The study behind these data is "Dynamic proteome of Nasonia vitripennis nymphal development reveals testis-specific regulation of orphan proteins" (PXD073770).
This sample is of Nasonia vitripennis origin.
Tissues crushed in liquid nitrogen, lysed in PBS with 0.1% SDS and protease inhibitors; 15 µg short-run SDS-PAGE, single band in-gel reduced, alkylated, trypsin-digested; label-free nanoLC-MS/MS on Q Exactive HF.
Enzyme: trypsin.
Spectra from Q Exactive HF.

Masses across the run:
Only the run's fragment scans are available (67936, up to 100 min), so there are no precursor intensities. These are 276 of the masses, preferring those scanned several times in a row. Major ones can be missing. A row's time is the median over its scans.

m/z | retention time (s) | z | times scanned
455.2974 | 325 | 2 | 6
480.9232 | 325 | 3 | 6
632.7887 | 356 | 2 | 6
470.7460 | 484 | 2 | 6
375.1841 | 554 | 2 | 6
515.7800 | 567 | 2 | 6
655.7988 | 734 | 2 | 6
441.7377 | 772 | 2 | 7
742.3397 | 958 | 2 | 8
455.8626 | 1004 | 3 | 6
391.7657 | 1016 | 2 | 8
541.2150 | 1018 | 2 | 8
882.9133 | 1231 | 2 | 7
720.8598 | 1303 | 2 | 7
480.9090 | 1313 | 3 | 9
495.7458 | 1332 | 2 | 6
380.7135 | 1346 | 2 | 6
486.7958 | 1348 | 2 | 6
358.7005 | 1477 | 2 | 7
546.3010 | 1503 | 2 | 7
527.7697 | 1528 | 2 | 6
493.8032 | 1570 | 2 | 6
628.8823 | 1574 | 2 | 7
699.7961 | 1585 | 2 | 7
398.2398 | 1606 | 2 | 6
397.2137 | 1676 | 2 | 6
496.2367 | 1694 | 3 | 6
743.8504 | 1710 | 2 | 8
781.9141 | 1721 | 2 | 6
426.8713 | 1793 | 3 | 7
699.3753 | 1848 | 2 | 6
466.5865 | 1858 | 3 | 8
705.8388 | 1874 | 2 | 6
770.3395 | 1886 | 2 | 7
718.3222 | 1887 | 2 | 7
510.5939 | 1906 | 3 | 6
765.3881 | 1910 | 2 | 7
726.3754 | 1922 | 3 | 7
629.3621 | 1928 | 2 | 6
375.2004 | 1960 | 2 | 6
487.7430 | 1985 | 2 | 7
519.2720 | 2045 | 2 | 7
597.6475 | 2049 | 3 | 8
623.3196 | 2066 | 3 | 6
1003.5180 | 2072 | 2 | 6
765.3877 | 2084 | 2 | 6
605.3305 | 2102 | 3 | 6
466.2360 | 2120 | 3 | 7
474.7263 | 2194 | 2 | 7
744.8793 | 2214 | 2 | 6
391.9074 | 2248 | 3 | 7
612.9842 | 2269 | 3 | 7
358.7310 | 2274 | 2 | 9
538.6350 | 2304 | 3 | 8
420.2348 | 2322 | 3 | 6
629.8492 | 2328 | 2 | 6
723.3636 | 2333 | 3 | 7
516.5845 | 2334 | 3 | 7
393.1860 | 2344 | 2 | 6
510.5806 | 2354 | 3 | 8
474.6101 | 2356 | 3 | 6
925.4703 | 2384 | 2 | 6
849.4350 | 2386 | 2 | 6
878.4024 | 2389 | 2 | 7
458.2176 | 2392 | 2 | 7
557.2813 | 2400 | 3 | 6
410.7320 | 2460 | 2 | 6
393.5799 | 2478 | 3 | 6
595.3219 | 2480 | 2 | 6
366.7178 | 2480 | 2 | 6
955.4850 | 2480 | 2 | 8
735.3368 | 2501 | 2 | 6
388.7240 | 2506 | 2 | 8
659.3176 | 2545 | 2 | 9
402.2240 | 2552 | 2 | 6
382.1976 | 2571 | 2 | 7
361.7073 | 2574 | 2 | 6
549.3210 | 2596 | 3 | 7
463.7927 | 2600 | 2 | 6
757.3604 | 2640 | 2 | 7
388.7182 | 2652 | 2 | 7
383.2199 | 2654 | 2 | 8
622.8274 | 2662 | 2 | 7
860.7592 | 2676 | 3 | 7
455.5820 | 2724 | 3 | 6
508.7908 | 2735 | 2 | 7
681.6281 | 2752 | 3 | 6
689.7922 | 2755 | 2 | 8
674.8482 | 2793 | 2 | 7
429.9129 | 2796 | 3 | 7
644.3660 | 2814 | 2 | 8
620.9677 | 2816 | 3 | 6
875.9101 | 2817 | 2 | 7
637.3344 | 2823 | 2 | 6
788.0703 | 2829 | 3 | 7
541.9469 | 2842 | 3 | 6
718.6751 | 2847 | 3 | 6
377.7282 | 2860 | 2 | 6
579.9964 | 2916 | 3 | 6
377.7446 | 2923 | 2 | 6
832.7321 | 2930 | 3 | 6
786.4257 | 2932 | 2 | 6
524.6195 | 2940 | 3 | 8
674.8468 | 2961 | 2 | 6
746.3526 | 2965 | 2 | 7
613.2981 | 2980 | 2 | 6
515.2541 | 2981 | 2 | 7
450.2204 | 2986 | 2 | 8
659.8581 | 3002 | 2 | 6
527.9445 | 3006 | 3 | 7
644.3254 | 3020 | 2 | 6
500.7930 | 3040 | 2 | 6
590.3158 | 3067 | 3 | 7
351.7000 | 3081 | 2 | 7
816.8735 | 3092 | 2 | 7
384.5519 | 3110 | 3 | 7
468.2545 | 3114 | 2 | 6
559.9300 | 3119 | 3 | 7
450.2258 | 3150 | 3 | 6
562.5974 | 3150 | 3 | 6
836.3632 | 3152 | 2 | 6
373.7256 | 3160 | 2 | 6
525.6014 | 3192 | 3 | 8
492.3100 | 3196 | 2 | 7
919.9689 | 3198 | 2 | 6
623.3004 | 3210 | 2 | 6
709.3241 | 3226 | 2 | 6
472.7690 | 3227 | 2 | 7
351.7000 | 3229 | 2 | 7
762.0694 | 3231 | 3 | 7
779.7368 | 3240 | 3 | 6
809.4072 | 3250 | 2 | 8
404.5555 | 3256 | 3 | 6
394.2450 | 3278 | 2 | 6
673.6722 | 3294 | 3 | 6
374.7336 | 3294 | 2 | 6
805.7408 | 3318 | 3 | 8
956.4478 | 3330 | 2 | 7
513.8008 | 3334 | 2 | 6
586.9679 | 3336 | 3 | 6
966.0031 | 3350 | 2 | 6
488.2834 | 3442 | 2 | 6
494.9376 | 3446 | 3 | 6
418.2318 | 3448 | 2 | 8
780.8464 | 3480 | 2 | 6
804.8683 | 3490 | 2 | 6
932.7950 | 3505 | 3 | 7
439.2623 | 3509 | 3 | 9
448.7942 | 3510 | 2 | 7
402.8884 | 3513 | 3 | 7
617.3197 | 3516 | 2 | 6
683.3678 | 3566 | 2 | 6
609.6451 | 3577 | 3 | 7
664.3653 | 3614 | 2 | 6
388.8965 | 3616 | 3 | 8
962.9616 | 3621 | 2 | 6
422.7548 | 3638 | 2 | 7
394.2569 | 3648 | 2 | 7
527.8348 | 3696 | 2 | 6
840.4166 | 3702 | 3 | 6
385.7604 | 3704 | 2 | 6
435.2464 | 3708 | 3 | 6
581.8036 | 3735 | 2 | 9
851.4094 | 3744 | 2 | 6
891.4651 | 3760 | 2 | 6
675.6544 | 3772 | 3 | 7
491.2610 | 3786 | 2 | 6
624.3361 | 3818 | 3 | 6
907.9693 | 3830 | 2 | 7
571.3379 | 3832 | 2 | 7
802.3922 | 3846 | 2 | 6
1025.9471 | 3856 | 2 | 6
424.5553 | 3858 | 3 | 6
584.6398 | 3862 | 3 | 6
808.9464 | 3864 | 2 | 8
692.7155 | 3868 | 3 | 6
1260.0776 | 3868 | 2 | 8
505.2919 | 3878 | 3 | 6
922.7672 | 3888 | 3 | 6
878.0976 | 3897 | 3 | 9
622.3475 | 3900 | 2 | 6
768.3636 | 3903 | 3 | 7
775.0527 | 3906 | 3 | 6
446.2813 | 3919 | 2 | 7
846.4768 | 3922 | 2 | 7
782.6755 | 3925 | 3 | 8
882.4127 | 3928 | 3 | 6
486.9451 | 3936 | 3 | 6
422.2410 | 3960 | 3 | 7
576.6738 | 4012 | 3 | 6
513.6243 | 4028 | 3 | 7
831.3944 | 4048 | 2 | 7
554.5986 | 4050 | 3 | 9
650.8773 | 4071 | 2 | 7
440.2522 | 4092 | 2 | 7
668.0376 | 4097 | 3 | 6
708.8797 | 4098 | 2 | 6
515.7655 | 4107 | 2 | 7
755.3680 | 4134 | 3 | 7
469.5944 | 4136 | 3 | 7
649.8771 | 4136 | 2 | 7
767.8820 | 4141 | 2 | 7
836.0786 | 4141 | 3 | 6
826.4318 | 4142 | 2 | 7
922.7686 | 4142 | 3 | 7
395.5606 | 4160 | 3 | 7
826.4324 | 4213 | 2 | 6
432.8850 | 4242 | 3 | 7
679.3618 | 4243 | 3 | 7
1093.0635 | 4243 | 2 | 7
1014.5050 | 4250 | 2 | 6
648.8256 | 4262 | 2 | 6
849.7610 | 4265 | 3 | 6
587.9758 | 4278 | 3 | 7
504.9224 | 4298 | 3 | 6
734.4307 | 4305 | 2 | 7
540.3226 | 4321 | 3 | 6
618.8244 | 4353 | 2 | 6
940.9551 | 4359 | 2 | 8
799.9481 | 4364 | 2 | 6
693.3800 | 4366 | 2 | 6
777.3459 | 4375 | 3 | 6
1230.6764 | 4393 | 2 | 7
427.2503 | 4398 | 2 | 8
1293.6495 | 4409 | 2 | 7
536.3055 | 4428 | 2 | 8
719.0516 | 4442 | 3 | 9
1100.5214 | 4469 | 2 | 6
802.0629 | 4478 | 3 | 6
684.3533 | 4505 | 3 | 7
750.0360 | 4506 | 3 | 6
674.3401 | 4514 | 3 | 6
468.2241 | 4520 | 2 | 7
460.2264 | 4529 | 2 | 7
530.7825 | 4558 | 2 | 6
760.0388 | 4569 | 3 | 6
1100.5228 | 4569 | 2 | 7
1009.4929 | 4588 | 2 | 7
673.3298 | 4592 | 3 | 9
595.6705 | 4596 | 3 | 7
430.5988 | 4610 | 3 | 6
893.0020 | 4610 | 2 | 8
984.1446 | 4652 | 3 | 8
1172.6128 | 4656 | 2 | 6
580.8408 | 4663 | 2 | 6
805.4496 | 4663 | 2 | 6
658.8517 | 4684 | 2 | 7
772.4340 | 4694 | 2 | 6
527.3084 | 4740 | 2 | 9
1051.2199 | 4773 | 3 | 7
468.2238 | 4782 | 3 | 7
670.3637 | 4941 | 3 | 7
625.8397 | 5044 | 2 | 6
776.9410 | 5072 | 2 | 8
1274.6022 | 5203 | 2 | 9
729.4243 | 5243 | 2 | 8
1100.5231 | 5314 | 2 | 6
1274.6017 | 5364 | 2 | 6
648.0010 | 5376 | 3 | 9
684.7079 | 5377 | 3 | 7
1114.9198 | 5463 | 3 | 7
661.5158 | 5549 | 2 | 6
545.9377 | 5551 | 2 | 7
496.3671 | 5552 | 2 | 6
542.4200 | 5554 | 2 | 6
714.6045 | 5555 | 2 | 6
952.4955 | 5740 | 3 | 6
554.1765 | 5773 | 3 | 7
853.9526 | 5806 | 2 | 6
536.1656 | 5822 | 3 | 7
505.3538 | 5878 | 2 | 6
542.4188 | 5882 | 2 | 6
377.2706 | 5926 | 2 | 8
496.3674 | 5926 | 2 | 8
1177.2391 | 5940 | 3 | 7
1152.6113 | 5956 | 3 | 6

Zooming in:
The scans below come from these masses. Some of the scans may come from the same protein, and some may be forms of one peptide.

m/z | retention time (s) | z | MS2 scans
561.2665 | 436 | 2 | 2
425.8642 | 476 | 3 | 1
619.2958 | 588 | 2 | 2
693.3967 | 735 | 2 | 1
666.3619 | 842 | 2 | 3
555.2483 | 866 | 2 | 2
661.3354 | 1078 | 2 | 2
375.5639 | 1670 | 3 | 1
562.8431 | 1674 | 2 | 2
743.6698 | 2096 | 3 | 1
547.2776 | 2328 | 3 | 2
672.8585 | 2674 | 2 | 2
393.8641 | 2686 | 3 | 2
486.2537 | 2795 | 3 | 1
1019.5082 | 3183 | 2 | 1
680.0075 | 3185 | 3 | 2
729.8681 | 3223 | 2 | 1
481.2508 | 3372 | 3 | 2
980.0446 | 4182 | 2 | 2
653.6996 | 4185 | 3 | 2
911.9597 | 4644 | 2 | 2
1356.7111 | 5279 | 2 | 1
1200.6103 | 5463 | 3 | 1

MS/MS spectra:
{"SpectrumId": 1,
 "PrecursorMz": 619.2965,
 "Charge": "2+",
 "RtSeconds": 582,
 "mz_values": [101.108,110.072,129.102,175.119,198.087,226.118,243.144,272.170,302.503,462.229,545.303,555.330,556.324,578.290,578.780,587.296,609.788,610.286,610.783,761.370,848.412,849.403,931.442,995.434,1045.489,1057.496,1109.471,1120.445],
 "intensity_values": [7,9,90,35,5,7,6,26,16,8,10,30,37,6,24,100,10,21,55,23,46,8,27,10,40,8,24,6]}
First choice: KNM[+15.9949]SSEELQR - 99%
Protein: Eukaryotic translation initiation factor 3 subunit A (100116055, A0A7M7GFH7)
Identified fragments: {"175.119": "y1", "545.303": "y4", "761.370": "y6", "848.412": "y7", "995.434": "y8", "1109.471": "y9", "243.144": "b2", "931.442": "y8-CH4SO", "1045.489": "y9-CH4SO", "226.118": "b2-NH3", "101.108": "a1", "587.296": "precursor-CH4SO++", "610.286": "precursor-H2O++", "610.783": "precursor-NH3++"}

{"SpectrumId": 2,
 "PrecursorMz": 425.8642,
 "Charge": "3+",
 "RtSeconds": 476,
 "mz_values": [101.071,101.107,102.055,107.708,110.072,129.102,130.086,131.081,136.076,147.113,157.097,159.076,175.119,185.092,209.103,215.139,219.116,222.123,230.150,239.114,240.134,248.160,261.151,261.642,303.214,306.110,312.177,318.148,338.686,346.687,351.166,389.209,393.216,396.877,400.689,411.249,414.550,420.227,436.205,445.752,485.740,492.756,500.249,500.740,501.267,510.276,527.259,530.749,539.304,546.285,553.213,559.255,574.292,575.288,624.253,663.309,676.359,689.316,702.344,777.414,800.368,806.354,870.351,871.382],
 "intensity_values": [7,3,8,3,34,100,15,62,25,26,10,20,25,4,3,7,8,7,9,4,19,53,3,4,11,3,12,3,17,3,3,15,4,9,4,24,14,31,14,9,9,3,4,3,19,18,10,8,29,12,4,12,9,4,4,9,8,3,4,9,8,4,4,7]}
First choice: SAM[+15.9949]VAHYHDTK - 99%
Protein: Eukaryotic translation initiation factor 3 subunit A (100116055, A0A7M7GFH7)
Identified fragments: {"147.113": "y1", "248.160": "y2", "500.249": "y4", "663.309": "y5", "800.368": "y6", "400.689": "y6++", "436.205": "y7++", "485.740": "y8++", "559.255": "y9++", "159.076": "b2", "306.110": "b3", "129.102": "y1-H2O", "130.086": "y1-NH3", "230.150": "y2-H2O", "527.259": "y9-CH4SO++", "131.081": "a2", "318.148": "AM[+15.9949]V internal", "553.213": "HYHD internal", "101.107": "imm. K", "110.072": "imm. H", "136.076": "imm. Y"}
Likely interfering peptide: EKELTHQVHR, 3+, precursor 426.23. Ions: y1 175.119, y2 312.177, y3 411.249, y4 539.304, y5 676.359, y6 777.414

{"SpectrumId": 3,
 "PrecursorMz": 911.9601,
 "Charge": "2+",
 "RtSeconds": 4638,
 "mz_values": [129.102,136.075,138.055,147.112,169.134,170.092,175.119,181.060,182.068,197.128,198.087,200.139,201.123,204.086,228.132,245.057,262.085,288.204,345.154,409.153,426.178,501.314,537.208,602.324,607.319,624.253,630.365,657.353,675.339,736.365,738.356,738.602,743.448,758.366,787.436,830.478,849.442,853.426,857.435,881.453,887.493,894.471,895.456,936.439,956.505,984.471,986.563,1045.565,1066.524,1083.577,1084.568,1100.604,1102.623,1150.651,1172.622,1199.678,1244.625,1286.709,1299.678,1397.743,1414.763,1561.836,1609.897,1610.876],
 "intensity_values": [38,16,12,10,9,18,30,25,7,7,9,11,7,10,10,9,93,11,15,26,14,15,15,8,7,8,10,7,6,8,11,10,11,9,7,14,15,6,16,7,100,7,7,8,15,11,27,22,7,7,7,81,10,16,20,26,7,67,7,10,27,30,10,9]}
First choice: NM[+15.9949]FQSVNVGSLENVIR - 99%
Protein: Eukaryotic translation initiation factor 3 subunit A (100116055, A0A7M7GFH7)
Identified fragments: {"175.119": "y1", "288.204": "y2", "501.314": "y4", "630.365": "y5", "743.448": "y6", "830.478": "y7", "887.493": "y8", "986.563": "y9", "1100.604": "y10", "1199.678": "y11", "1286.709": "y12", "1414.763": "y13", "1561.836": "y14", "262.085": "b2", "409.153": "b3", "537.208": "b4", "624.253": "b5", "936.439": "b8", "1083.577": "y10-NH3", "1397.743": "y13-NH3", "198.087": "b2-CH4SO", "245.057": "b2-NH3", "345.154": "b3-CH4SO", "201.123": "SL internal"}

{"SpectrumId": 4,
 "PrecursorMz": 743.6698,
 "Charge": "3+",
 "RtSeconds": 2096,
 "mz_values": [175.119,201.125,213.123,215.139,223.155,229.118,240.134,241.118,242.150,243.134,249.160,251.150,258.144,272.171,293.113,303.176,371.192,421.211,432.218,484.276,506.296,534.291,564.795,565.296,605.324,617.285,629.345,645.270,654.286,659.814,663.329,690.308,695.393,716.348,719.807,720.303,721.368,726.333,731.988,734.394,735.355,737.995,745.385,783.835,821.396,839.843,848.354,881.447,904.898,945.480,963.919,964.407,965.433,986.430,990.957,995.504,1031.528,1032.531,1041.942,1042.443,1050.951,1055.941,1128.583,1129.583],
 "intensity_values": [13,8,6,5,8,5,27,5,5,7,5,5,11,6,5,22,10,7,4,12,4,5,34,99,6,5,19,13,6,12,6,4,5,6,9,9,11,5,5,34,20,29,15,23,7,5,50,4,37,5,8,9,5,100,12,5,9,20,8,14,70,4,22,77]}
First choice: KEYIEQMNSMREEEEQR - 99%
Protein: Eukaryotic translation initiation factor 3 subunit A (100116055, A0A7M7GFH7)
Identified fragments: {"175.119": "y1", "303.176": "y2", "432.218": "y3", "690.308": "y5", "654.286": "y10++", "719.807": "y11++", "783.835": "y12++", "848.354": "y13++", "904.898": "y14++", "986.430": "y15++", "1050.951": "y16++", "258.144": "b2", "421.211": "b3", "534.291": "b4", "663.329": "b5", "963.919": "b15++", "839.843": "y13-NH3++", "1041.942": "y16-H2O++", "1042.443": "y16-NH3++", "240.134": "b2-H2O", "241.118": "b2-NH3", "506.296": "a4", "737.995": "precursor-NH3+++", "215.139": "IE-CO internal", "243.134": "IE internal", "293.113": "EY internal", "371.192": "IEQ internal", "720.303": "y11++ isotope"}

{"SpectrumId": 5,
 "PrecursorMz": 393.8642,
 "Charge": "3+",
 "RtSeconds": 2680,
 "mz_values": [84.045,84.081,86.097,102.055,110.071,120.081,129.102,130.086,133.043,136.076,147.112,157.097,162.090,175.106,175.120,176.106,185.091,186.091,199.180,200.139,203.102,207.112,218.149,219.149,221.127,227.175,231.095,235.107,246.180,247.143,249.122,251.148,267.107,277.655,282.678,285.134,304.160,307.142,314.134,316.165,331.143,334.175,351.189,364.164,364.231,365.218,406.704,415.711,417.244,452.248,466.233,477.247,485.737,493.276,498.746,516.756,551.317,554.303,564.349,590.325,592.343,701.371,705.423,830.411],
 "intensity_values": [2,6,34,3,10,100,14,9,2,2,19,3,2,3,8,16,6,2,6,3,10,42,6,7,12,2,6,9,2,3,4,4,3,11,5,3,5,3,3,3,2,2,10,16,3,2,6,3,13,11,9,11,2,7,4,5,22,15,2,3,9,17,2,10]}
First choice: FTTEFHLER - 99%
Protein: Eukaryotic translation initiation factor 3 subunit A (100116055, A0A7M7GFH7)
Identified fragments: {"175.120": "y1", "304.160": "y2", "417.244": "y3", "554.303": "y4", "277.655": "y4++", "701.371": "y5", "351.189": "y5++", "830.411": "y6", "415.711": "y6++", "466.233": "y7++", "516.756": "y8++", "249.122": "b2", "406.704": "y6-H2O++", "221.127": "a2", "175.106": "TT-CO internal", "185.091": "TT-H2O internal", "203.102": "TT internal", "231.095": "TE internal", "251.148": "HL internal", "285.134": "FH internal", "84.045": "imm. E-H2O", "86.097": "imm. L/I", "102.055": "imm. E", "110.071": "imm. H", "120.081": "imm. F"}
Likely interfering peptide: LLHEVLLGC[+57.0215]K, 3+, precursor 394.56. Ions: y1 147.112, b2 227.175, y2 307.142, y3 364.164, b3 364.231, y4 477.247, b4 493.276, b5 592.343, b6 705.423

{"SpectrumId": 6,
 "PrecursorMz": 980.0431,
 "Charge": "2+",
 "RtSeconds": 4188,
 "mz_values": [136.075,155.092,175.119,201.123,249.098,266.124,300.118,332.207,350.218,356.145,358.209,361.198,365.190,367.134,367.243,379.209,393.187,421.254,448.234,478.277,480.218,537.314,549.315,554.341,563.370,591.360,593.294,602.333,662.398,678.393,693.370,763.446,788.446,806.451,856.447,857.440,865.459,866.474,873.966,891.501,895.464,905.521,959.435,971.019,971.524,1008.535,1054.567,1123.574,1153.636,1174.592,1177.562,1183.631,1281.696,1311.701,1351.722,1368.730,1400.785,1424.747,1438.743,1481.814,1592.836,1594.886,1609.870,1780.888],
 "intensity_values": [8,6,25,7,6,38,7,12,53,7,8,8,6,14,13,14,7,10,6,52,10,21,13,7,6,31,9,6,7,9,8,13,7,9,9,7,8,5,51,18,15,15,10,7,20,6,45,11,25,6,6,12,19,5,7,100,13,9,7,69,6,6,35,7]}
First choice: LVHQISQVYQTIQFVR - 99%
Protein: Eukaryotic translation initiation factor 3 subunit A (100116055, A0A7M7GFH7)
Identified fragments: {"175.119": "y1", "421.254": "y3", "549.315": "y4", "662.398": "y5", "763.446": "y6", "891.501": "y7", "1054.567": "y8", "1153.636": "y9", "1281.696": "y10", "1368.730": "y11", "1481.814": "y12", "1609.870": "y13", "873.966": "y14++", "350.218": "b3", "478.277": "b4", "591.360": "b5", "678.393": "b6", "806.451": "b7", "905.521": "b8", "1592.836": "y13-NH3", "865.459": "y14-NH3++", "332.207": "b3-H2O", "788.446": "b7-H2O", "563.370": "a5", "971.524": "precursor-NH3++", "201.123": "IS internal", "266.124": "HQ internal", "365.190": "VHQ internal", "379.209": "HQI internal", "136.075": "imm. Y"}

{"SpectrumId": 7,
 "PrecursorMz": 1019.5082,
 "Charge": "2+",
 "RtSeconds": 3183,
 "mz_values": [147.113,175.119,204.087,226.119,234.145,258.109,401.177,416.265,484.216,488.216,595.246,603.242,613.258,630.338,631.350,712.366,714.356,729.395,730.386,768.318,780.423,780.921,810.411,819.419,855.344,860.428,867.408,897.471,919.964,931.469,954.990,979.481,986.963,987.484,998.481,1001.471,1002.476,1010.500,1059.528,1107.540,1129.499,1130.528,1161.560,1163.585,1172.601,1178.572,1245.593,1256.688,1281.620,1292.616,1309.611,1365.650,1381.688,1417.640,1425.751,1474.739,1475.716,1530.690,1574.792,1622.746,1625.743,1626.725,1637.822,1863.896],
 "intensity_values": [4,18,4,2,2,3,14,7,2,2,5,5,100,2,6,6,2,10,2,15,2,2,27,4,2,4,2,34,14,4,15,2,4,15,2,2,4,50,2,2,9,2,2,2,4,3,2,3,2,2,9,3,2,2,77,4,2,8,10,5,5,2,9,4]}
First choice: EDRPDGPVLQAMPSEQIR - 99%
Protein: Eukaryotic translation initiation factor 3 subunit A (100116055, A0A7M7GFH7)
Identified fragments: {"175.119": "y1", "416.265": "y3", "729.395": "y6", "860.428": "y7", "931.469": "y8", "1059.528": "y9", "1172.601": "y10", "1425.751": "y13", "1637.822": "y15", "819.419": "y15++", "897.471": "y16++", "954.990": "y17++", "401.177": "b3", "613.258": "b5", "979.481": "b9", "1107.540": "b10", "1178.572": "b11", "1309.611": "b12", "1622.746": "b15", "1863.896": "b17", "712.366": "y6-NH3", "810.411": "y15-H2O++", "595.246": "b5-H2O", "1161.560": "b11-NH3", "1292.616": "b12-NH3", "1475.716": "b14-H2O", "867.408": "b16-NH3++", "1281.620": "a12", "1010.500": "precursor-H2O++", "258.109": "EQ internal", "484.216": "DRPD internal"}

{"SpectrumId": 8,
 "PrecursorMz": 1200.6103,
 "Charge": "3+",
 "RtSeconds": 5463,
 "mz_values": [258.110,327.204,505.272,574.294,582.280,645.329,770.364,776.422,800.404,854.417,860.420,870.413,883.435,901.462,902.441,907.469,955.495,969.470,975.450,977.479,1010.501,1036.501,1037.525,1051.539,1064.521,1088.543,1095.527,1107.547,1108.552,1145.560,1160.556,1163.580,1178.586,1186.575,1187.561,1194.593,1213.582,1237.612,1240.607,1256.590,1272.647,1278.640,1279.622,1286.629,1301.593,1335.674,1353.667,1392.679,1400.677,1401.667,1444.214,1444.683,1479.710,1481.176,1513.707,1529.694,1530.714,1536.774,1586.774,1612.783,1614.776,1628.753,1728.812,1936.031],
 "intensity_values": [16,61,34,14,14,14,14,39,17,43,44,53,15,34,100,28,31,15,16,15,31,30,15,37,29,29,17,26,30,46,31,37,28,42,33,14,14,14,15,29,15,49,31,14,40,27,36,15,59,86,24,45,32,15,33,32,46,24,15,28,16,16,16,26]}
First choice: LNVVTLASPQLQDLYNWLEVDFHPLELC[+57.0215]DR as its M+2 isotope - 90%
Protein: Eukaryotic translation initiation factor 3 subunit A (100116055, A0A7M7GFH7)
Identified fragments: {"902.441": "y7", "1186.575": "y9", "1301.593": "y10", "1400.677": "y11", "1529.694": "y12", "1444.214": "y23++", "1479.710": "y24++", "1586.774": "y26++", "327.204": "b3", "1279.622": "y20-NH3++"}

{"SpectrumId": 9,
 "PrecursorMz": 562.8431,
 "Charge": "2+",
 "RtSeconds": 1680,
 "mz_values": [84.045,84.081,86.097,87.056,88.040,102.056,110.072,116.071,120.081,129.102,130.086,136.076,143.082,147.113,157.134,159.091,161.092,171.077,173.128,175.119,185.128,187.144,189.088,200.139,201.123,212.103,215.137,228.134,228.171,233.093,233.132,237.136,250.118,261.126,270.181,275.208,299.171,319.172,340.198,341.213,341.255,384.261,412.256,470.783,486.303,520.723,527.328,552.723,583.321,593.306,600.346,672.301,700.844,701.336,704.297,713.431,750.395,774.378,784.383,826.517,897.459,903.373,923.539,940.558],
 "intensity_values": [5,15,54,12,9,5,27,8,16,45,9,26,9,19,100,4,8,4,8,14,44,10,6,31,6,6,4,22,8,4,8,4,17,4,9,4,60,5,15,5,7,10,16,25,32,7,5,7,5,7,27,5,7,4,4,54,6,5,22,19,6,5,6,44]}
First choice: AINIINPNKK - 99%
Protein: Eukaryotic translation initiation factor 3 subunit A (100116055, A0A7M7GFH7)
Identified fragments: {"147.113": "y1", "275.208": "y2", "486.303": "y4", "600.346": "y5", "713.431": "y6", "826.517": "y7", "940.558": "y8", "470.783": "y8++", "527.328": "y9++", "185.128": "b2", "299.171": "b3", "412.256": "b4", "129.102": "y1-H2O", "130.086": "y1-NH3", "583.321": "y5-NH3", "923.539": "y8-NH3", "157.134": "a2", "384.261": "a4", "200.139": "IN-CO internal", "212.103": "NP internal", "228.134": "IN internal", "340.198": "PNK internal", "84.081": "imm. K-NH3", "86.097": "imm. L/I", "87.056": "imm. N"}

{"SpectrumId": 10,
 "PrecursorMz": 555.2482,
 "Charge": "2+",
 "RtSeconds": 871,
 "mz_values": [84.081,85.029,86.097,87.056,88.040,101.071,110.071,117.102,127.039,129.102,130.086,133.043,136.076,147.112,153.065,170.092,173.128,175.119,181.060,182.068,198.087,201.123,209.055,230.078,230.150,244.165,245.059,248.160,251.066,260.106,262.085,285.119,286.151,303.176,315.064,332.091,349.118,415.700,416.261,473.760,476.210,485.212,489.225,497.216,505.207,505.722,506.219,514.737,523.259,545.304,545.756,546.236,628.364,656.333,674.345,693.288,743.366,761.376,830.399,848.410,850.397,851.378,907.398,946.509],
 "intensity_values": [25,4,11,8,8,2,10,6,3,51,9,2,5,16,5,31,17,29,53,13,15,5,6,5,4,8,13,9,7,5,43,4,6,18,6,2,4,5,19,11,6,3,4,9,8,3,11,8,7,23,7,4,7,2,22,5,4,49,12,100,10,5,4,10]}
Relative to scan 1, this peptide measures about 128.10 Da lighter. Shared peaks include scan 1's y1, y4, y6 and y7.
First choice: NM[+15.9949]SSEELQR - 99%
Protein: Eukaryotic translation initiation factor 3 subunit A (100116055, A0A7M7GFH7)
Identified fragments: {"175.119": "y1", "303.176": "y2", "416.261": "y3", "545.304": "y4", "674.345": "y5", "761.376": "y6", "848.410": "y7", "262.085": "b2", "349.118": "b3", "286.151": "y2-NH3", "656.333": "y5-H2O", "743.366": "y6-H2O", "830.399": "y7-H2O", "415.700": "y7-H2O++", "489.225": "y8-H2O++", "198.087": "b2-CH4SO", "245.059": "b2-NH3", "285.119": "b3-CH4SO", "332.091": "b3-NH3", "87.056": "a1", "546.236": "precursor-H2O++", "86.097": "imm. L/I", "101.071": "imm. Q"}

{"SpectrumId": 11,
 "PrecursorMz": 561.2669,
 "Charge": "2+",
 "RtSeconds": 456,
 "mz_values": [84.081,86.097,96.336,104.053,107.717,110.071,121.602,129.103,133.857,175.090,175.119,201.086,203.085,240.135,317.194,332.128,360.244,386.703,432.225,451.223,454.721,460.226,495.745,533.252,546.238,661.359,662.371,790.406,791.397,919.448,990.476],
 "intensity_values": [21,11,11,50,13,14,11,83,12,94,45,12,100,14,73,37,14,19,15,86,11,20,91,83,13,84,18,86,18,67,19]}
First choice: MAEEKTDAAR - 99%
Protein: Eukaryotic translation initiation factor 3 subunit A (100116055, A0A7M7GFH7)
Identified fragments: {"175.119": "y1", "317.194": "y3", "432.225": "y4", "661.359": "y6", "790.406": "y7", "919.448": "y8", "460.226": "y8++", "990.476": "y9", "495.745": "y9++", "203.085": "b2", "332.128": "b3", "386.703": "y7-H2O++", "451.223": "y8-H2O++", "175.090": "a2", "201.086": "AE internal", "84.081": "imm. K-NH3", "104.053": "imm. M"}

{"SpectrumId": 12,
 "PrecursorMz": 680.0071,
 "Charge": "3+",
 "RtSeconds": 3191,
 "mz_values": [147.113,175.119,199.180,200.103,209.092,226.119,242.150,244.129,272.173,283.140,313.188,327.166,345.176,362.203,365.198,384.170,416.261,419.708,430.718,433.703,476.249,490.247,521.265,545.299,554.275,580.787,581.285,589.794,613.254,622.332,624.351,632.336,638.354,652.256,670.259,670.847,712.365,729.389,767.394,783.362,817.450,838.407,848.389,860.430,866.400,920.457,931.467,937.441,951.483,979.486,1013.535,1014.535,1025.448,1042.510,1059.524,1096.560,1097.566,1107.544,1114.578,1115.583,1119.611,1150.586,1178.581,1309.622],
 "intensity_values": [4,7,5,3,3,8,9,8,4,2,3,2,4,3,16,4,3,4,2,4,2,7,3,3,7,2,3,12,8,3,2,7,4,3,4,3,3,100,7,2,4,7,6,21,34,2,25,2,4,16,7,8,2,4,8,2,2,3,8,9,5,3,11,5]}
Same neutral mass as scan 7, at another charge and at about the same time. The peaks in common include scan 7's b11, b12, y1, y3, y6, y7, y8 and y9.
First choice: EDRPDGPVLQAMPSEQIR - 99%
Protein: Eukaryotic translation initiation factor 3 subunit A (100116055, A0A7M7GFH7)
Identified fragments: {"175.119": "y1", "416.261": "y3", "545.299": "y4", "632.336": "y5", "729.389": "y6", "365.198": "y6++", "860.430": "y7", "430.718": "y7++", "931.467": "y8", "1059.524": "y9", "613.254": "b5", "384.170": "b7++", "866.400": "b8", "433.703": "b8++", "979.486": "b9", "490.247": "b9++", "1107.544": "b10", "554.275": "b10++", "1178.581": "b11", "589.794": "b11++", "1309.622": "b12", "712.365": "y6-NH3", "521.265": "y9-H2O++", "848.389": "b8-H2O", "580.787": "b11-H2O++", "581.285": "b11-NH3++", "838.407": "a8", "951.483": "a9", "1150.586": "a11", "200.103": "QA internal", "242.150": "LQ internal", "313.188": "LQA internal"}
Likely interfering peptide: DKTFVEYLNTK, 2+, precursor 679.36. Ions: y1 147.113, b2 244.129, b3 345.176, y3 362.203, y5 638.354, y6 767.394, y8 1013.535, y9 1114.578

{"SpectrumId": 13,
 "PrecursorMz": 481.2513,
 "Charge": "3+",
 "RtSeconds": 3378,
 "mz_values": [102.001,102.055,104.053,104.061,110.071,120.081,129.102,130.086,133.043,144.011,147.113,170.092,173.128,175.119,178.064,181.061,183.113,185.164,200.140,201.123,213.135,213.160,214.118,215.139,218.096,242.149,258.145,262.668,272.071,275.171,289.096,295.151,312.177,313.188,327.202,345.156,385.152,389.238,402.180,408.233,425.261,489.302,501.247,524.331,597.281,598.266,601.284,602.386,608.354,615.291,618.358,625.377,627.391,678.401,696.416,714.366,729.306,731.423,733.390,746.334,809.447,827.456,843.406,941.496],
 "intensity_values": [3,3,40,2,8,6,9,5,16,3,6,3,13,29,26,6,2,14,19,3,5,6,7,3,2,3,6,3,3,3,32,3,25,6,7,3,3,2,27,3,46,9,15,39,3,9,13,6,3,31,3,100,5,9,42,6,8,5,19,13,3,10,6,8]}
First choice: C[+57.0215]QLVNMATVLHR - 99%
Protein: Eukaryotic translation initiation factor 3 subunit A (100116055, A0A7M7GFH7)
Identified fragments: {"175.119": "y1", "312.177": "y2", "425.261": "y3", "213.135": "y3++", "524.331": "y4", "262.668": "y4++", "625.377": "y5", "313.188": "y5++", "696.416": "y6", "827.456": "y7", "941.496": "y8", "289.096": "b2", "402.180": "b3", "501.247": "b4", "615.291": "b5", "746.334": "b6", "295.151": "y2-NH3", "408.233": "y3-NH3", "608.354": "y5-NH3", "678.401": "y6-H2O", "809.447": "y7-H2O", "272.071": "b2-NH3", "385.152": "b3-NH3", "597.281": "b5-H2O", "598.266": "b5-NH3", "729.306": "b6-NH3", "133.043": "a1", "173.128": "TV-CO internal", "183.113": "TV-H2O internal", "185.164": "LV-CO internal", "201.123": "TV internal", "213.160": "LV internal", "214.118": "VN internal", "242.149": "QL internal", "327.202": "LVN internal", "345.156": "VNM internal", "104.053": "imm. M", "110.071": "imm. H"}

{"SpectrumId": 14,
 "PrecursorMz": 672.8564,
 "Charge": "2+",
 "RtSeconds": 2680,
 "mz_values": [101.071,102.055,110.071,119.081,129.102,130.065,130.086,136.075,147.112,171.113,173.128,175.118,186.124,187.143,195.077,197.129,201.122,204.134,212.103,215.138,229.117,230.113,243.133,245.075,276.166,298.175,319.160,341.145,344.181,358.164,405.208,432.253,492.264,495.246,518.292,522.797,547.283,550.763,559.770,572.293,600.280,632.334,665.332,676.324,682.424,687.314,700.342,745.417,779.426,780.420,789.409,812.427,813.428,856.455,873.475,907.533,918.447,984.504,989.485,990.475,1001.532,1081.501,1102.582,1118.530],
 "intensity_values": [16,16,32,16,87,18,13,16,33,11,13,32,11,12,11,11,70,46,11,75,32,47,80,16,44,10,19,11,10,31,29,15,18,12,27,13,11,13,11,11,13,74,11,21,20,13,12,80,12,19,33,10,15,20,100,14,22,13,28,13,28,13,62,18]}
First choice: LETQQLNLETR - 99%
Protein: Eukaryotic translation initiation factor 3 subunit A (100116055, A0A7M7GFH7)
Identified fragments: {"175.118": "y1", "276.166": "y2", "405.208": "y3", "518.292": "y4", "632.334": "y5", "745.417": "y6", "873.475": "y7", "1001.532": "y8", "1102.582": "y9", "243.133": "b2", "344.181": "b3", "856.455": "y7-NH3", "984.504": "y8-NH3", "492.264": "y8-H2O++", "215.138": "a2", "212.103": "TQ-H2O internal", "230.113": "TQ internal", "101.071": "imm. Q", "102.055": "imm. E"}

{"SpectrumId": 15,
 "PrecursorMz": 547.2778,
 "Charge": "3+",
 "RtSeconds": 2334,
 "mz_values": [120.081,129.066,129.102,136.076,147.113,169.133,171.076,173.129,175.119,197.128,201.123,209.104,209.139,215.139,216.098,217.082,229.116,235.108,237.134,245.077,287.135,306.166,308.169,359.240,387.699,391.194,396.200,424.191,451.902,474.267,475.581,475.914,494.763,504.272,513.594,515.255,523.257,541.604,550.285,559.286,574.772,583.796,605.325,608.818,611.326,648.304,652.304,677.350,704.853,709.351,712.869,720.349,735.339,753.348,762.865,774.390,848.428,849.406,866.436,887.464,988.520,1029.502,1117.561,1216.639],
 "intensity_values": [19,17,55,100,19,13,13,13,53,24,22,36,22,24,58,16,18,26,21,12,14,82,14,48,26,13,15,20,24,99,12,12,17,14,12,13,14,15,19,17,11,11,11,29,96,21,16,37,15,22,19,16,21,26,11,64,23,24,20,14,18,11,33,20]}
First choice: TNAHVETLYHDIAR - 99%
Protein: Eukaryotic translation initiation factor 3 subunit A (100116055, A0A7M7GFH7)
Identified fragments: {"175.119": "y1", "359.240": "y3", "474.267": "y4", "611.326": "y5", "306.166": "y5++", "774.390": "y6", "387.699": "y6++", "887.464": "y7", "988.520": "y8", "494.763": "y8++", "1117.561": "y9", "559.286": "y9++", "1216.639": "y10", "608.818": "y10++", "677.350": "y11++", "451.902": "y11+++", "712.869": "y12++", "475.581": "y12+++", "513.594": "y13+++", "216.098": "b2", "287.135": "b3", "424.191": "b4", "523.257": "b5", "652.304": "b6", "753.348": "b7", "866.436": "b8", "1029.502": "b9", "515.255": "b9++", "550.285": "y9-H2O++", "735.339": "b7-H2O", "848.428": "b8-H2O", "849.406": "b8-NH3", "574.772": "b10-H2O++", "396.200": "a4", "541.604": "precursor-NH3+++", "197.128": "TL-H2O internal", "201.123": "VE-CO internal", "209.104": "AH internal", "209.139": "HV-CO internal", "215.139": "TL internal", "229.116": "VE internal", "237.134": "HV internal", "308.169": "AHV internal", "136.076": "imm. Y", "475.914": "y12+++ isotope"}

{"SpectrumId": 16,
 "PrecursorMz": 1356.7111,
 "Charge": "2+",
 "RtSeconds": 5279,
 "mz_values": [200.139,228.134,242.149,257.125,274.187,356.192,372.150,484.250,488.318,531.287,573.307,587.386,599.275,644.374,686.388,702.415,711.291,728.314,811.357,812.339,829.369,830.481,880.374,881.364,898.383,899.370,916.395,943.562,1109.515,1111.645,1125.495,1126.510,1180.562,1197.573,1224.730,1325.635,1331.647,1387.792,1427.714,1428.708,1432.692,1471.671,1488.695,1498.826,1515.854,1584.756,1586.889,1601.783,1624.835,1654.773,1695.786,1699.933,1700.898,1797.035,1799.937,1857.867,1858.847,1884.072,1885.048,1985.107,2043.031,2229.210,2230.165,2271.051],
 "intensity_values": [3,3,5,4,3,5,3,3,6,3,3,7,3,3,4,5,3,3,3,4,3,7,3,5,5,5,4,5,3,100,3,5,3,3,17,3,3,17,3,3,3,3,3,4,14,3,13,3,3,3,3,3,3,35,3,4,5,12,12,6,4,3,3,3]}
First choice: NLQQDETSPLAQYIPALQDVTLVR - 99%
Protein: Eukaryotic translation initiation factor 3 subunit A (100116055, A0A7M7GFH7)
Identified fragments: {"274.187": "y2", "488.318": "y4", "587.386": "y5", "702.415": "y6", "830.481": "y7", "943.562": "y8", "1111.645": "y10", "1224.730": "y11", "1387.792": "y12", "1515.854": "y13", "1586.889": "y14", "1797.035": "y16", "1884.072": "y17", "1985.107": "y18", "228.134": "b2", "356.192": "b3", "484.250": "b4", "599.275": "b5", "728.314": "b6", "829.369": "b7", "916.395": "b8", "1197.573": "b11", "1325.635": "b12", "1488.695": "b13", "1601.783": "b14", "1498.826": "y13-NH3", "711.291": "b6-NH3", "811.357": "b7-H2O", "812.339": "b7-NH3", "898.383": "b8-H2O", "899.370": "b8-NH3", "1109.515": "b10-NH3", "1180.562": "b11-NH3", "1471.671": "b13-NH3", "1584.756": "b14-NH3", "200.139": "a2", "242.149": "LQ internal", "257.125": "QQ internal", "372.150": "QQD internal", "686.388": "PLAQYI internal"}

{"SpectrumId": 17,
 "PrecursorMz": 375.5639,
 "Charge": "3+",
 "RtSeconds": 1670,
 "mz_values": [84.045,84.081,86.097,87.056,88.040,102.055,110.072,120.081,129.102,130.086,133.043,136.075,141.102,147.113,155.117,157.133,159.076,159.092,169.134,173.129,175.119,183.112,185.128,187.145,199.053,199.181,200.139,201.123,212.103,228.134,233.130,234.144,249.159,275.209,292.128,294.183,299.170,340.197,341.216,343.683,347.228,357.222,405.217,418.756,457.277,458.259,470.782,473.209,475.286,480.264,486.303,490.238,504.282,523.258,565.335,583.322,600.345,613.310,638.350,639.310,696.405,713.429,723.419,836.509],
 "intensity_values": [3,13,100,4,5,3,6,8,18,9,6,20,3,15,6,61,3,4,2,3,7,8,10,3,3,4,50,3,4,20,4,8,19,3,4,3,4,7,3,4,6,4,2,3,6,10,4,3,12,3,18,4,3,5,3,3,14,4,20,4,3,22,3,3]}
The same neutral mass as scan 9, in a different charge state and at about the same time. The peaks in common include that scan's b2, b3, y1, y2, y4, y5, y6 and y8++.
First choice: AINIINPNKK - 99%
Protein: Eukaryotic translation initiation factor 3 subunit A (100116055, A0A7M7GFH7)
Identified fragments: {"147.113": "y1", "275.209": "y2", "486.303": "y4", "600.345": "y5", "713.429": "y6", "357.222": "y6++", "470.782": "y8++", "185.128": "b2", "299.170": "b3", "129.102": "y1-H2O", "130.086": "y1-NH3", "583.322": "y5-NH3", "696.405": "y6-NH3", "157.133": "a2", "200.139": "IN-CO internal", "212.103": "NP internal", "228.134": "IN internal", "340.197": "PNK internal", "341.216": "INI internal", "84.081": "imm. K-NH3", "86.097": "imm. L/I", "87.056": "imm. N"}

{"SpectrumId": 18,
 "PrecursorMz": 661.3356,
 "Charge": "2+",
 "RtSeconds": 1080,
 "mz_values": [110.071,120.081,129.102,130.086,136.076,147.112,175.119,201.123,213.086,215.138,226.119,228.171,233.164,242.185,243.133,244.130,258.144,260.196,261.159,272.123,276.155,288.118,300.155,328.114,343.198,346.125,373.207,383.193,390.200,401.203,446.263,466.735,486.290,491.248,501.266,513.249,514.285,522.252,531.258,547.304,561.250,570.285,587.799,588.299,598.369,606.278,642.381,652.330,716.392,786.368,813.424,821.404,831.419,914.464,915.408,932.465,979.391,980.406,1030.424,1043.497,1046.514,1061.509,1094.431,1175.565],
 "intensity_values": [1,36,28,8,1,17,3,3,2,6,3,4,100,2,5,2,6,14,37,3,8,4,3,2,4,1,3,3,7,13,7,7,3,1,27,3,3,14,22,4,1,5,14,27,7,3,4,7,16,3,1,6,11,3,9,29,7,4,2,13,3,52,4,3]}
First choice: FIETDKSPQEK - 99%
Protein: Eukaryotic translation initiation factor 3 subunit A (100116055, A0A7M7GFH7)
Identified fragments: {"147.112": "y1", "276.155": "y2", "501.266": "y4", "588.299": "y5", "716.392": "y6", "831.419": "y7", "932.465": "y8", "466.735": "y8++", "1061.509": "y9", "531.258": "y9++", "587.799": "y10++", "261.159": "b2", "390.200": "b3", "491.248": "b4", "606.278": "b5", "821.404": "b7", "1046.514": "b9", "1175.565": "b10", "129.102": "y1-H2O", "130.086": "y1-NH3", "258.144": "y2-H2O", "570.285": "y5-H2O", "914.464": "y8-H2O", "1043.497": "y9-H2O", "522.252": "y9-H2O++", "233.164": "a2", "652.330": "precursor-H2O++", "215.138": "IE-CO internal", "226.119": "PQ internal", "243.133": "IE internal", "244.130": "DK internal", "328.114": "ETD-H2O internal", "346.125": "ETD internal", "120.081": "imm. F"}

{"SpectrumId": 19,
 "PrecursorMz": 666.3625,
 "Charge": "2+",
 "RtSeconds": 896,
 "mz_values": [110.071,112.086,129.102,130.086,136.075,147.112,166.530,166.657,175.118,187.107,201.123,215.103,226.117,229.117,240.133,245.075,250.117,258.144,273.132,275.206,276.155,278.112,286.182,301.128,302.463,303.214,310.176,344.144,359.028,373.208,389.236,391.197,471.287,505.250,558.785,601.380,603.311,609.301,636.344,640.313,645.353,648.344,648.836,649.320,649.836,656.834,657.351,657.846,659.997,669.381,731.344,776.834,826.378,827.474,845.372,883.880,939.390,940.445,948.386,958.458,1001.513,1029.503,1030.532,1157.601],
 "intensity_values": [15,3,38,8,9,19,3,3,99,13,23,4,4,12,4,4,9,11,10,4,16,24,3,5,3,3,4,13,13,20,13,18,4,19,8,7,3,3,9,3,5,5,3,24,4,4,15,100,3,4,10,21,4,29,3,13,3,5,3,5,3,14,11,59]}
First choice: YGQRPENALKR - 90%
Protein: Eukaryotic translation initiation factor 3 subunit A (100116055, A0A7M7GFH7)
Identified fragments: {"175.118": "y1", "303.214": "y2", "601.380": "y5", "827.474": "y7", "505.250": "b4", "731.344": "b6", "1029.503": "b9", "1157.601": "b10", "286.182": "y2-NH3", "1001.513": "a9", "657.351": "precursor-H2O++", "657.846": "precursor-NH3++", "112.086": "imm. R-NH3", "136.075": "imm. Y"}

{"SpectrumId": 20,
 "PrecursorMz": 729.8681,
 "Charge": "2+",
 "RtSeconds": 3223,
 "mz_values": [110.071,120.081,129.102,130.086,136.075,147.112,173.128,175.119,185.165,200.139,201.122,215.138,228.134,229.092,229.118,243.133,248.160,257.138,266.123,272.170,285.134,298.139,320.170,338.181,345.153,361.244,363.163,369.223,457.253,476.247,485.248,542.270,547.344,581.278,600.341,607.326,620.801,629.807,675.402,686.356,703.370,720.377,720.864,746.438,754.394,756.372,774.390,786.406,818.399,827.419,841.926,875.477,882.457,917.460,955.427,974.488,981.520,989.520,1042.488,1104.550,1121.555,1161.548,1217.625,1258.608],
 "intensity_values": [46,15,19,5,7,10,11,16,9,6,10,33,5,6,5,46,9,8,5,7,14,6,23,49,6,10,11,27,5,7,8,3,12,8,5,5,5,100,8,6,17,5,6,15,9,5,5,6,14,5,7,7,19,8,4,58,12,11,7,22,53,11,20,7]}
First choice: SIHFGVDLSEAQR - 99%
Protein: Eukaryotic translation initiation factor 3 subunit A (100116055, A0A7M7GFH7)
Identified fragments: {"175.119": "y1", "703.370": "y6", "818.399": "y7", "917.460": "y8", "974.488": "y9", "1121.555": "y10", "1258.608": "y11", "629.807": "y11++", "686.356": "y12++", "201.122": "b2", "338.181": "b3", "485.248": "b4", "542.270": "b5", "756.372": "b7", "620.801": "y11-H2O++", "320.170": "b3-H2O", "173.128": "a2", "457.253": "a4", "720.864": "precursor-H2O++", "229.118": "DL internal", "257.138": "HF-CO internal", "285.134": "HF internal", "110.071": "imm. H", "120.081": "imm. F"}
Likely interfering peptide: FTNLVQFTHPPR, 2+, precursor 728.89. Ions: y2 272.170, b3 363.163, y3 369.223, b4 476.247, y5 607.326, y6 754.394, y7 882.457, y8 981.520

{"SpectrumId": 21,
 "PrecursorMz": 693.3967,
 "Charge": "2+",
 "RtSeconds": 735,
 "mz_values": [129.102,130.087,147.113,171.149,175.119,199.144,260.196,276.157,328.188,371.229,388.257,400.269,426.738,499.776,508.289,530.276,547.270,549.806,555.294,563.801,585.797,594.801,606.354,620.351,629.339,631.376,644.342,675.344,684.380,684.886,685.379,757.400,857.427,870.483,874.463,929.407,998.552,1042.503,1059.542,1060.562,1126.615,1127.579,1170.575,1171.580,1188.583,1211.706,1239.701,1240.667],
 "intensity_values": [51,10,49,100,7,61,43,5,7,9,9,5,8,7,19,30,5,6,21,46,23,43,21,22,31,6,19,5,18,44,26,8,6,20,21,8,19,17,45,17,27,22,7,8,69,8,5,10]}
First choice: KRQQSEIQQIK - 99%
Protein: Eukaryotic translation initiation factor 3 subunit A (100116055, A0A7M7GFH7)
Identified fragments: {"147.113": "y1", "260.196": "y2", "388.257": "y3", "629.339": "y10++", "757.400": "b6", "870.483": "b7", "998.552": "b8", "499.776": "b8++", "1126.615": "b9", "563.801": "b9++", "1239.701": "b10", "620.351": "b10++", "129.102": "y1-H2O", "130.087": "y1-NH3", "371.229": "y3-NH3", "1240.667": "y10-NH3", "426.738": "b7-H2O++", "555.294": "b9-NH3++", "684.380": "precursor-H2O++", "684.886": "precursor-NH3++"}

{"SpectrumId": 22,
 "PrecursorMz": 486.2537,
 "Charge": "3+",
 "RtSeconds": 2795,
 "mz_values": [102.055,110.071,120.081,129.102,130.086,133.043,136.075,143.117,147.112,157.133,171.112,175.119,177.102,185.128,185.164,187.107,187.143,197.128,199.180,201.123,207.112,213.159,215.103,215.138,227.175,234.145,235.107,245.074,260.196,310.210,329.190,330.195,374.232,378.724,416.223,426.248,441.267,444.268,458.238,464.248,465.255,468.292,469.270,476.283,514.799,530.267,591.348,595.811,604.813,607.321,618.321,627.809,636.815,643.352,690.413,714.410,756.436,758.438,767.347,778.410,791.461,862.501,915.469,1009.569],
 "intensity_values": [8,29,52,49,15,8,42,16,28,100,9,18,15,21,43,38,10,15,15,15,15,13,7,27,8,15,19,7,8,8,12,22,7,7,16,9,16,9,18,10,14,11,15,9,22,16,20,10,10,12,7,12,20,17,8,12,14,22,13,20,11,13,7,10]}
First choice: AIEDIHGLM[+15.9949]NLSK - 90%
Protein: Eukaryotic translation initiation factor 3 subunit A (100116055, A0A7M7GFH7)
Identified fragments: {"147.112": "y1", "234.145": "y2", "778.410": "y7", "915.469": "y8", "458.238": "y8++", "636.815": "y11++", "185.128": "b2", "129.102": "y1-H2O", "130.086": "y1-NH3", "714.410": "y7-CH4SO", "604.813": "y11-CH4SO++", "627.809": "y11-H2O++", "416.223": "b8-H2O++", "157.133": "a2", "102.055": "imm. E", "110.071": "imm. H"}
Likely interfering peptide: VIAYFATVGASTKK, 3+, precursor 485.94. Ions: b2 213.159, y6 591.348, y7 690.413, y8 791.461, y9 862.501, y10 1009.569

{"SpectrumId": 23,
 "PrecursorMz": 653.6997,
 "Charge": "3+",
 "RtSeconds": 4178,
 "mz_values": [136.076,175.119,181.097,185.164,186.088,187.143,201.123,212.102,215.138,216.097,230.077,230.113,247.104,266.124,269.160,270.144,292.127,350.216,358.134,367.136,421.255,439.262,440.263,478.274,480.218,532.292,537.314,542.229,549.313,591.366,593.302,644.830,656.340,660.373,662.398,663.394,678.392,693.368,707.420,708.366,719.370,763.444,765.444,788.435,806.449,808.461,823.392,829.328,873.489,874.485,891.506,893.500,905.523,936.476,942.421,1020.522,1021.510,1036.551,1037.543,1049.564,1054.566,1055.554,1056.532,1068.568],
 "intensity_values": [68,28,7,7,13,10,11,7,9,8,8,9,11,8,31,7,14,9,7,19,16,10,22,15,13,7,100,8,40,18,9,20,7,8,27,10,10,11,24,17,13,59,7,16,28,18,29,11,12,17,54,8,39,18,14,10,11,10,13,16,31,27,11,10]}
Same neutral mass as scan 6, at another charge and at about the same time. Shared peaks include scan 6's b8, y1, y3, y4, y5, y6, y7 and y8.
First choice: LVHQISQVYQTIQFVR - 99%
Protein: Eukaryotic translation initiation factor 3 subunit A (100116055, A0A7M7GFH7)
Identified fragments: {"175.119": "y1", "421.255": "y3", "549.313": "y4", "662.398": "y5", "763.444": "y6", "891.506": "y7", "1054.566": "y8", "350.216": "b3", "478.274": "b4", "591.366": "b5", "678.392": "b6", "806.449": "b7", "905.523": "b8", "532.292": "y4-NH3", "873.489": "y7-H2O", "874.485": "y7-NH3", "1036.551": "y8-H2O", "1037.543": "y8-NH3", "788.435": "b7-H2O", "185.164": "a2", "187.143": "TI-CO internal", "201.123": "IS internal", "212.102": "QT-H2O internal", "215.138": "TI internal", "216.097": "SQ internal", "230.113": "QT internal", "266.124": "HQ internal", "292.127": "YQ internal", "136.076": "imm. Y"}
Likely interfering peptide: DNHLLGKFDLTGIPPAPR, 3+, precursor 654.36. Ions: b2 230.077, b3 367.136, y4 440.263, b4 480.218, y5 537.314, b5 593.302, y7 707.420, y8 808.461

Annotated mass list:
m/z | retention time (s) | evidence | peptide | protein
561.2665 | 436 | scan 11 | MAEEKTDAAR | Eukaryotic translation initiation factor 3 subunit A (A0A7M7GFH7)
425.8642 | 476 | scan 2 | SAM[+15.9949]VAHYHDTK | Eukaryotic translation initiation factor 3 subunit A (A0A7M7GFH7)
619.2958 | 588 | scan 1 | KNM[+15.9949]SSEELQR | Eukaryotic translation initiation factor 3 subunit A (A0A7M7GFH7)
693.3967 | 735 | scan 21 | KRQQSEIQQIK | Eukaryotic translation initiation factor 3 subunit A (A0A7M7GFH7)
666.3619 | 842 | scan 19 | YGQRPENALKR | Eukaryotic translation initiation factor 3 subunit A (A0A7M7GFH7)
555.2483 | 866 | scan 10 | NM[+15.9949]SSEELQR | Eukaryotic translation initiation factor 3 subunit A (A0A7M7GFH7)
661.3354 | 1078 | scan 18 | FIETDKSPQEK | Eukaryotic translation initiation factor 3 subunit A (A0A7M7GFH7)
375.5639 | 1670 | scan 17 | AINIINPNKK | Eukaryotic translation initiation factor 3 subunit A (A0A7M7GFH7)
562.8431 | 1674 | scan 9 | AINIINPNKK | Eukaryotic translation initiation factor 3 subunit A (A0A7M7GFH7)
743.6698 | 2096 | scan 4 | KEYIEQMNSMREEEEQR | Eukaryotic translation initiation factor 3 subunit A (A0A7M7GFH7)
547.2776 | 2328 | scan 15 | TNAHVETLYHDIAR | Eukaryotic translation initiation factor 3 subunit A (A0A7M7GFH7)
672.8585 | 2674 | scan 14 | LETQQLNLETR | Eukaryotic translation initiation factor 3 subunit A (A0A7M7GFH7)
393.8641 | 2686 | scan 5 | FTTEFHLER | Eukaryotic translation initiation factor 3 subunit A (A0A7M7GFH7)
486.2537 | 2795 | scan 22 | AIEDIHGLM[+15.9949]NLSK | Eukaryotic translation initiation factor 3 subunit A (A0A7M7GFH7)
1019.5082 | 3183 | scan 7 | EDRPDGPVLQAMPSEQIR | Eukaryotic translation initiation factor 3 subunit A (A0A7M7GFH7)
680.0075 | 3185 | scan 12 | EDRPDGPVLQAMPSEQIR | Eukaryotic translation initiation factor 3 subunit A (A0A7M7GFH7)
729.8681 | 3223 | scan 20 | SIHFGVDLSEAQR | Eukaryotic translation initiation factor 3 subunit A (A0A7M7GFH7)
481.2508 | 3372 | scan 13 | C[+57.0215]QLVNMATVLHR | Eukaryotic translation initiation factor 3 subunit A (A0A7M7GFH7)
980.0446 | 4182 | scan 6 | LVHQISQVYQTIQFVR | Eukaryotic translation initiation factor 3 subunit A (A0A7M7GFH7)
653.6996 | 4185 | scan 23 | LVHQISQVYQTIQFVR | Eukaryotic translation initiation factor 3 subunit A (A0A7M7GFH7)
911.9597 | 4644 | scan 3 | NM[+15.9949]FQSVNVGSLENVIR | Eukaryotic translation initiation factor 3 subunit A (A0A7M7GFH7)
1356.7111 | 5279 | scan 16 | NLQQDETSPLAQYIPALQDVTLVR | Eukaryotic translation initiation factor 3 subunit A (A0A7M7GFH7)
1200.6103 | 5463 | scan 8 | LNVVTLASPQLQDLYNWLEVDFHPLELC[+57.0215]DR as its M+2 isotope | Eukaryotic translation initiation factor 3 subunit A (A0A7M7GFH7)

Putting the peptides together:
- Scans 1, 2, 3, 4, 5, 6, 7, 8, 9, 10, 11, 12, 13, 14, 15, 16, 17, 18, 19, 20, 21, 22 and 23: 20 peptides of Eukaryotic translation initiation factor 3 subunit A (100116055, A0A7M7GFH7). These scans cover residues 4-14, 78-93, 98-107, 168-181, 225-235, 254-266, 310-319, 343-353, 379-408, 415-454, 461-469, 490-542, 551-561, 579-595 and 622-632 of its 1083 residues.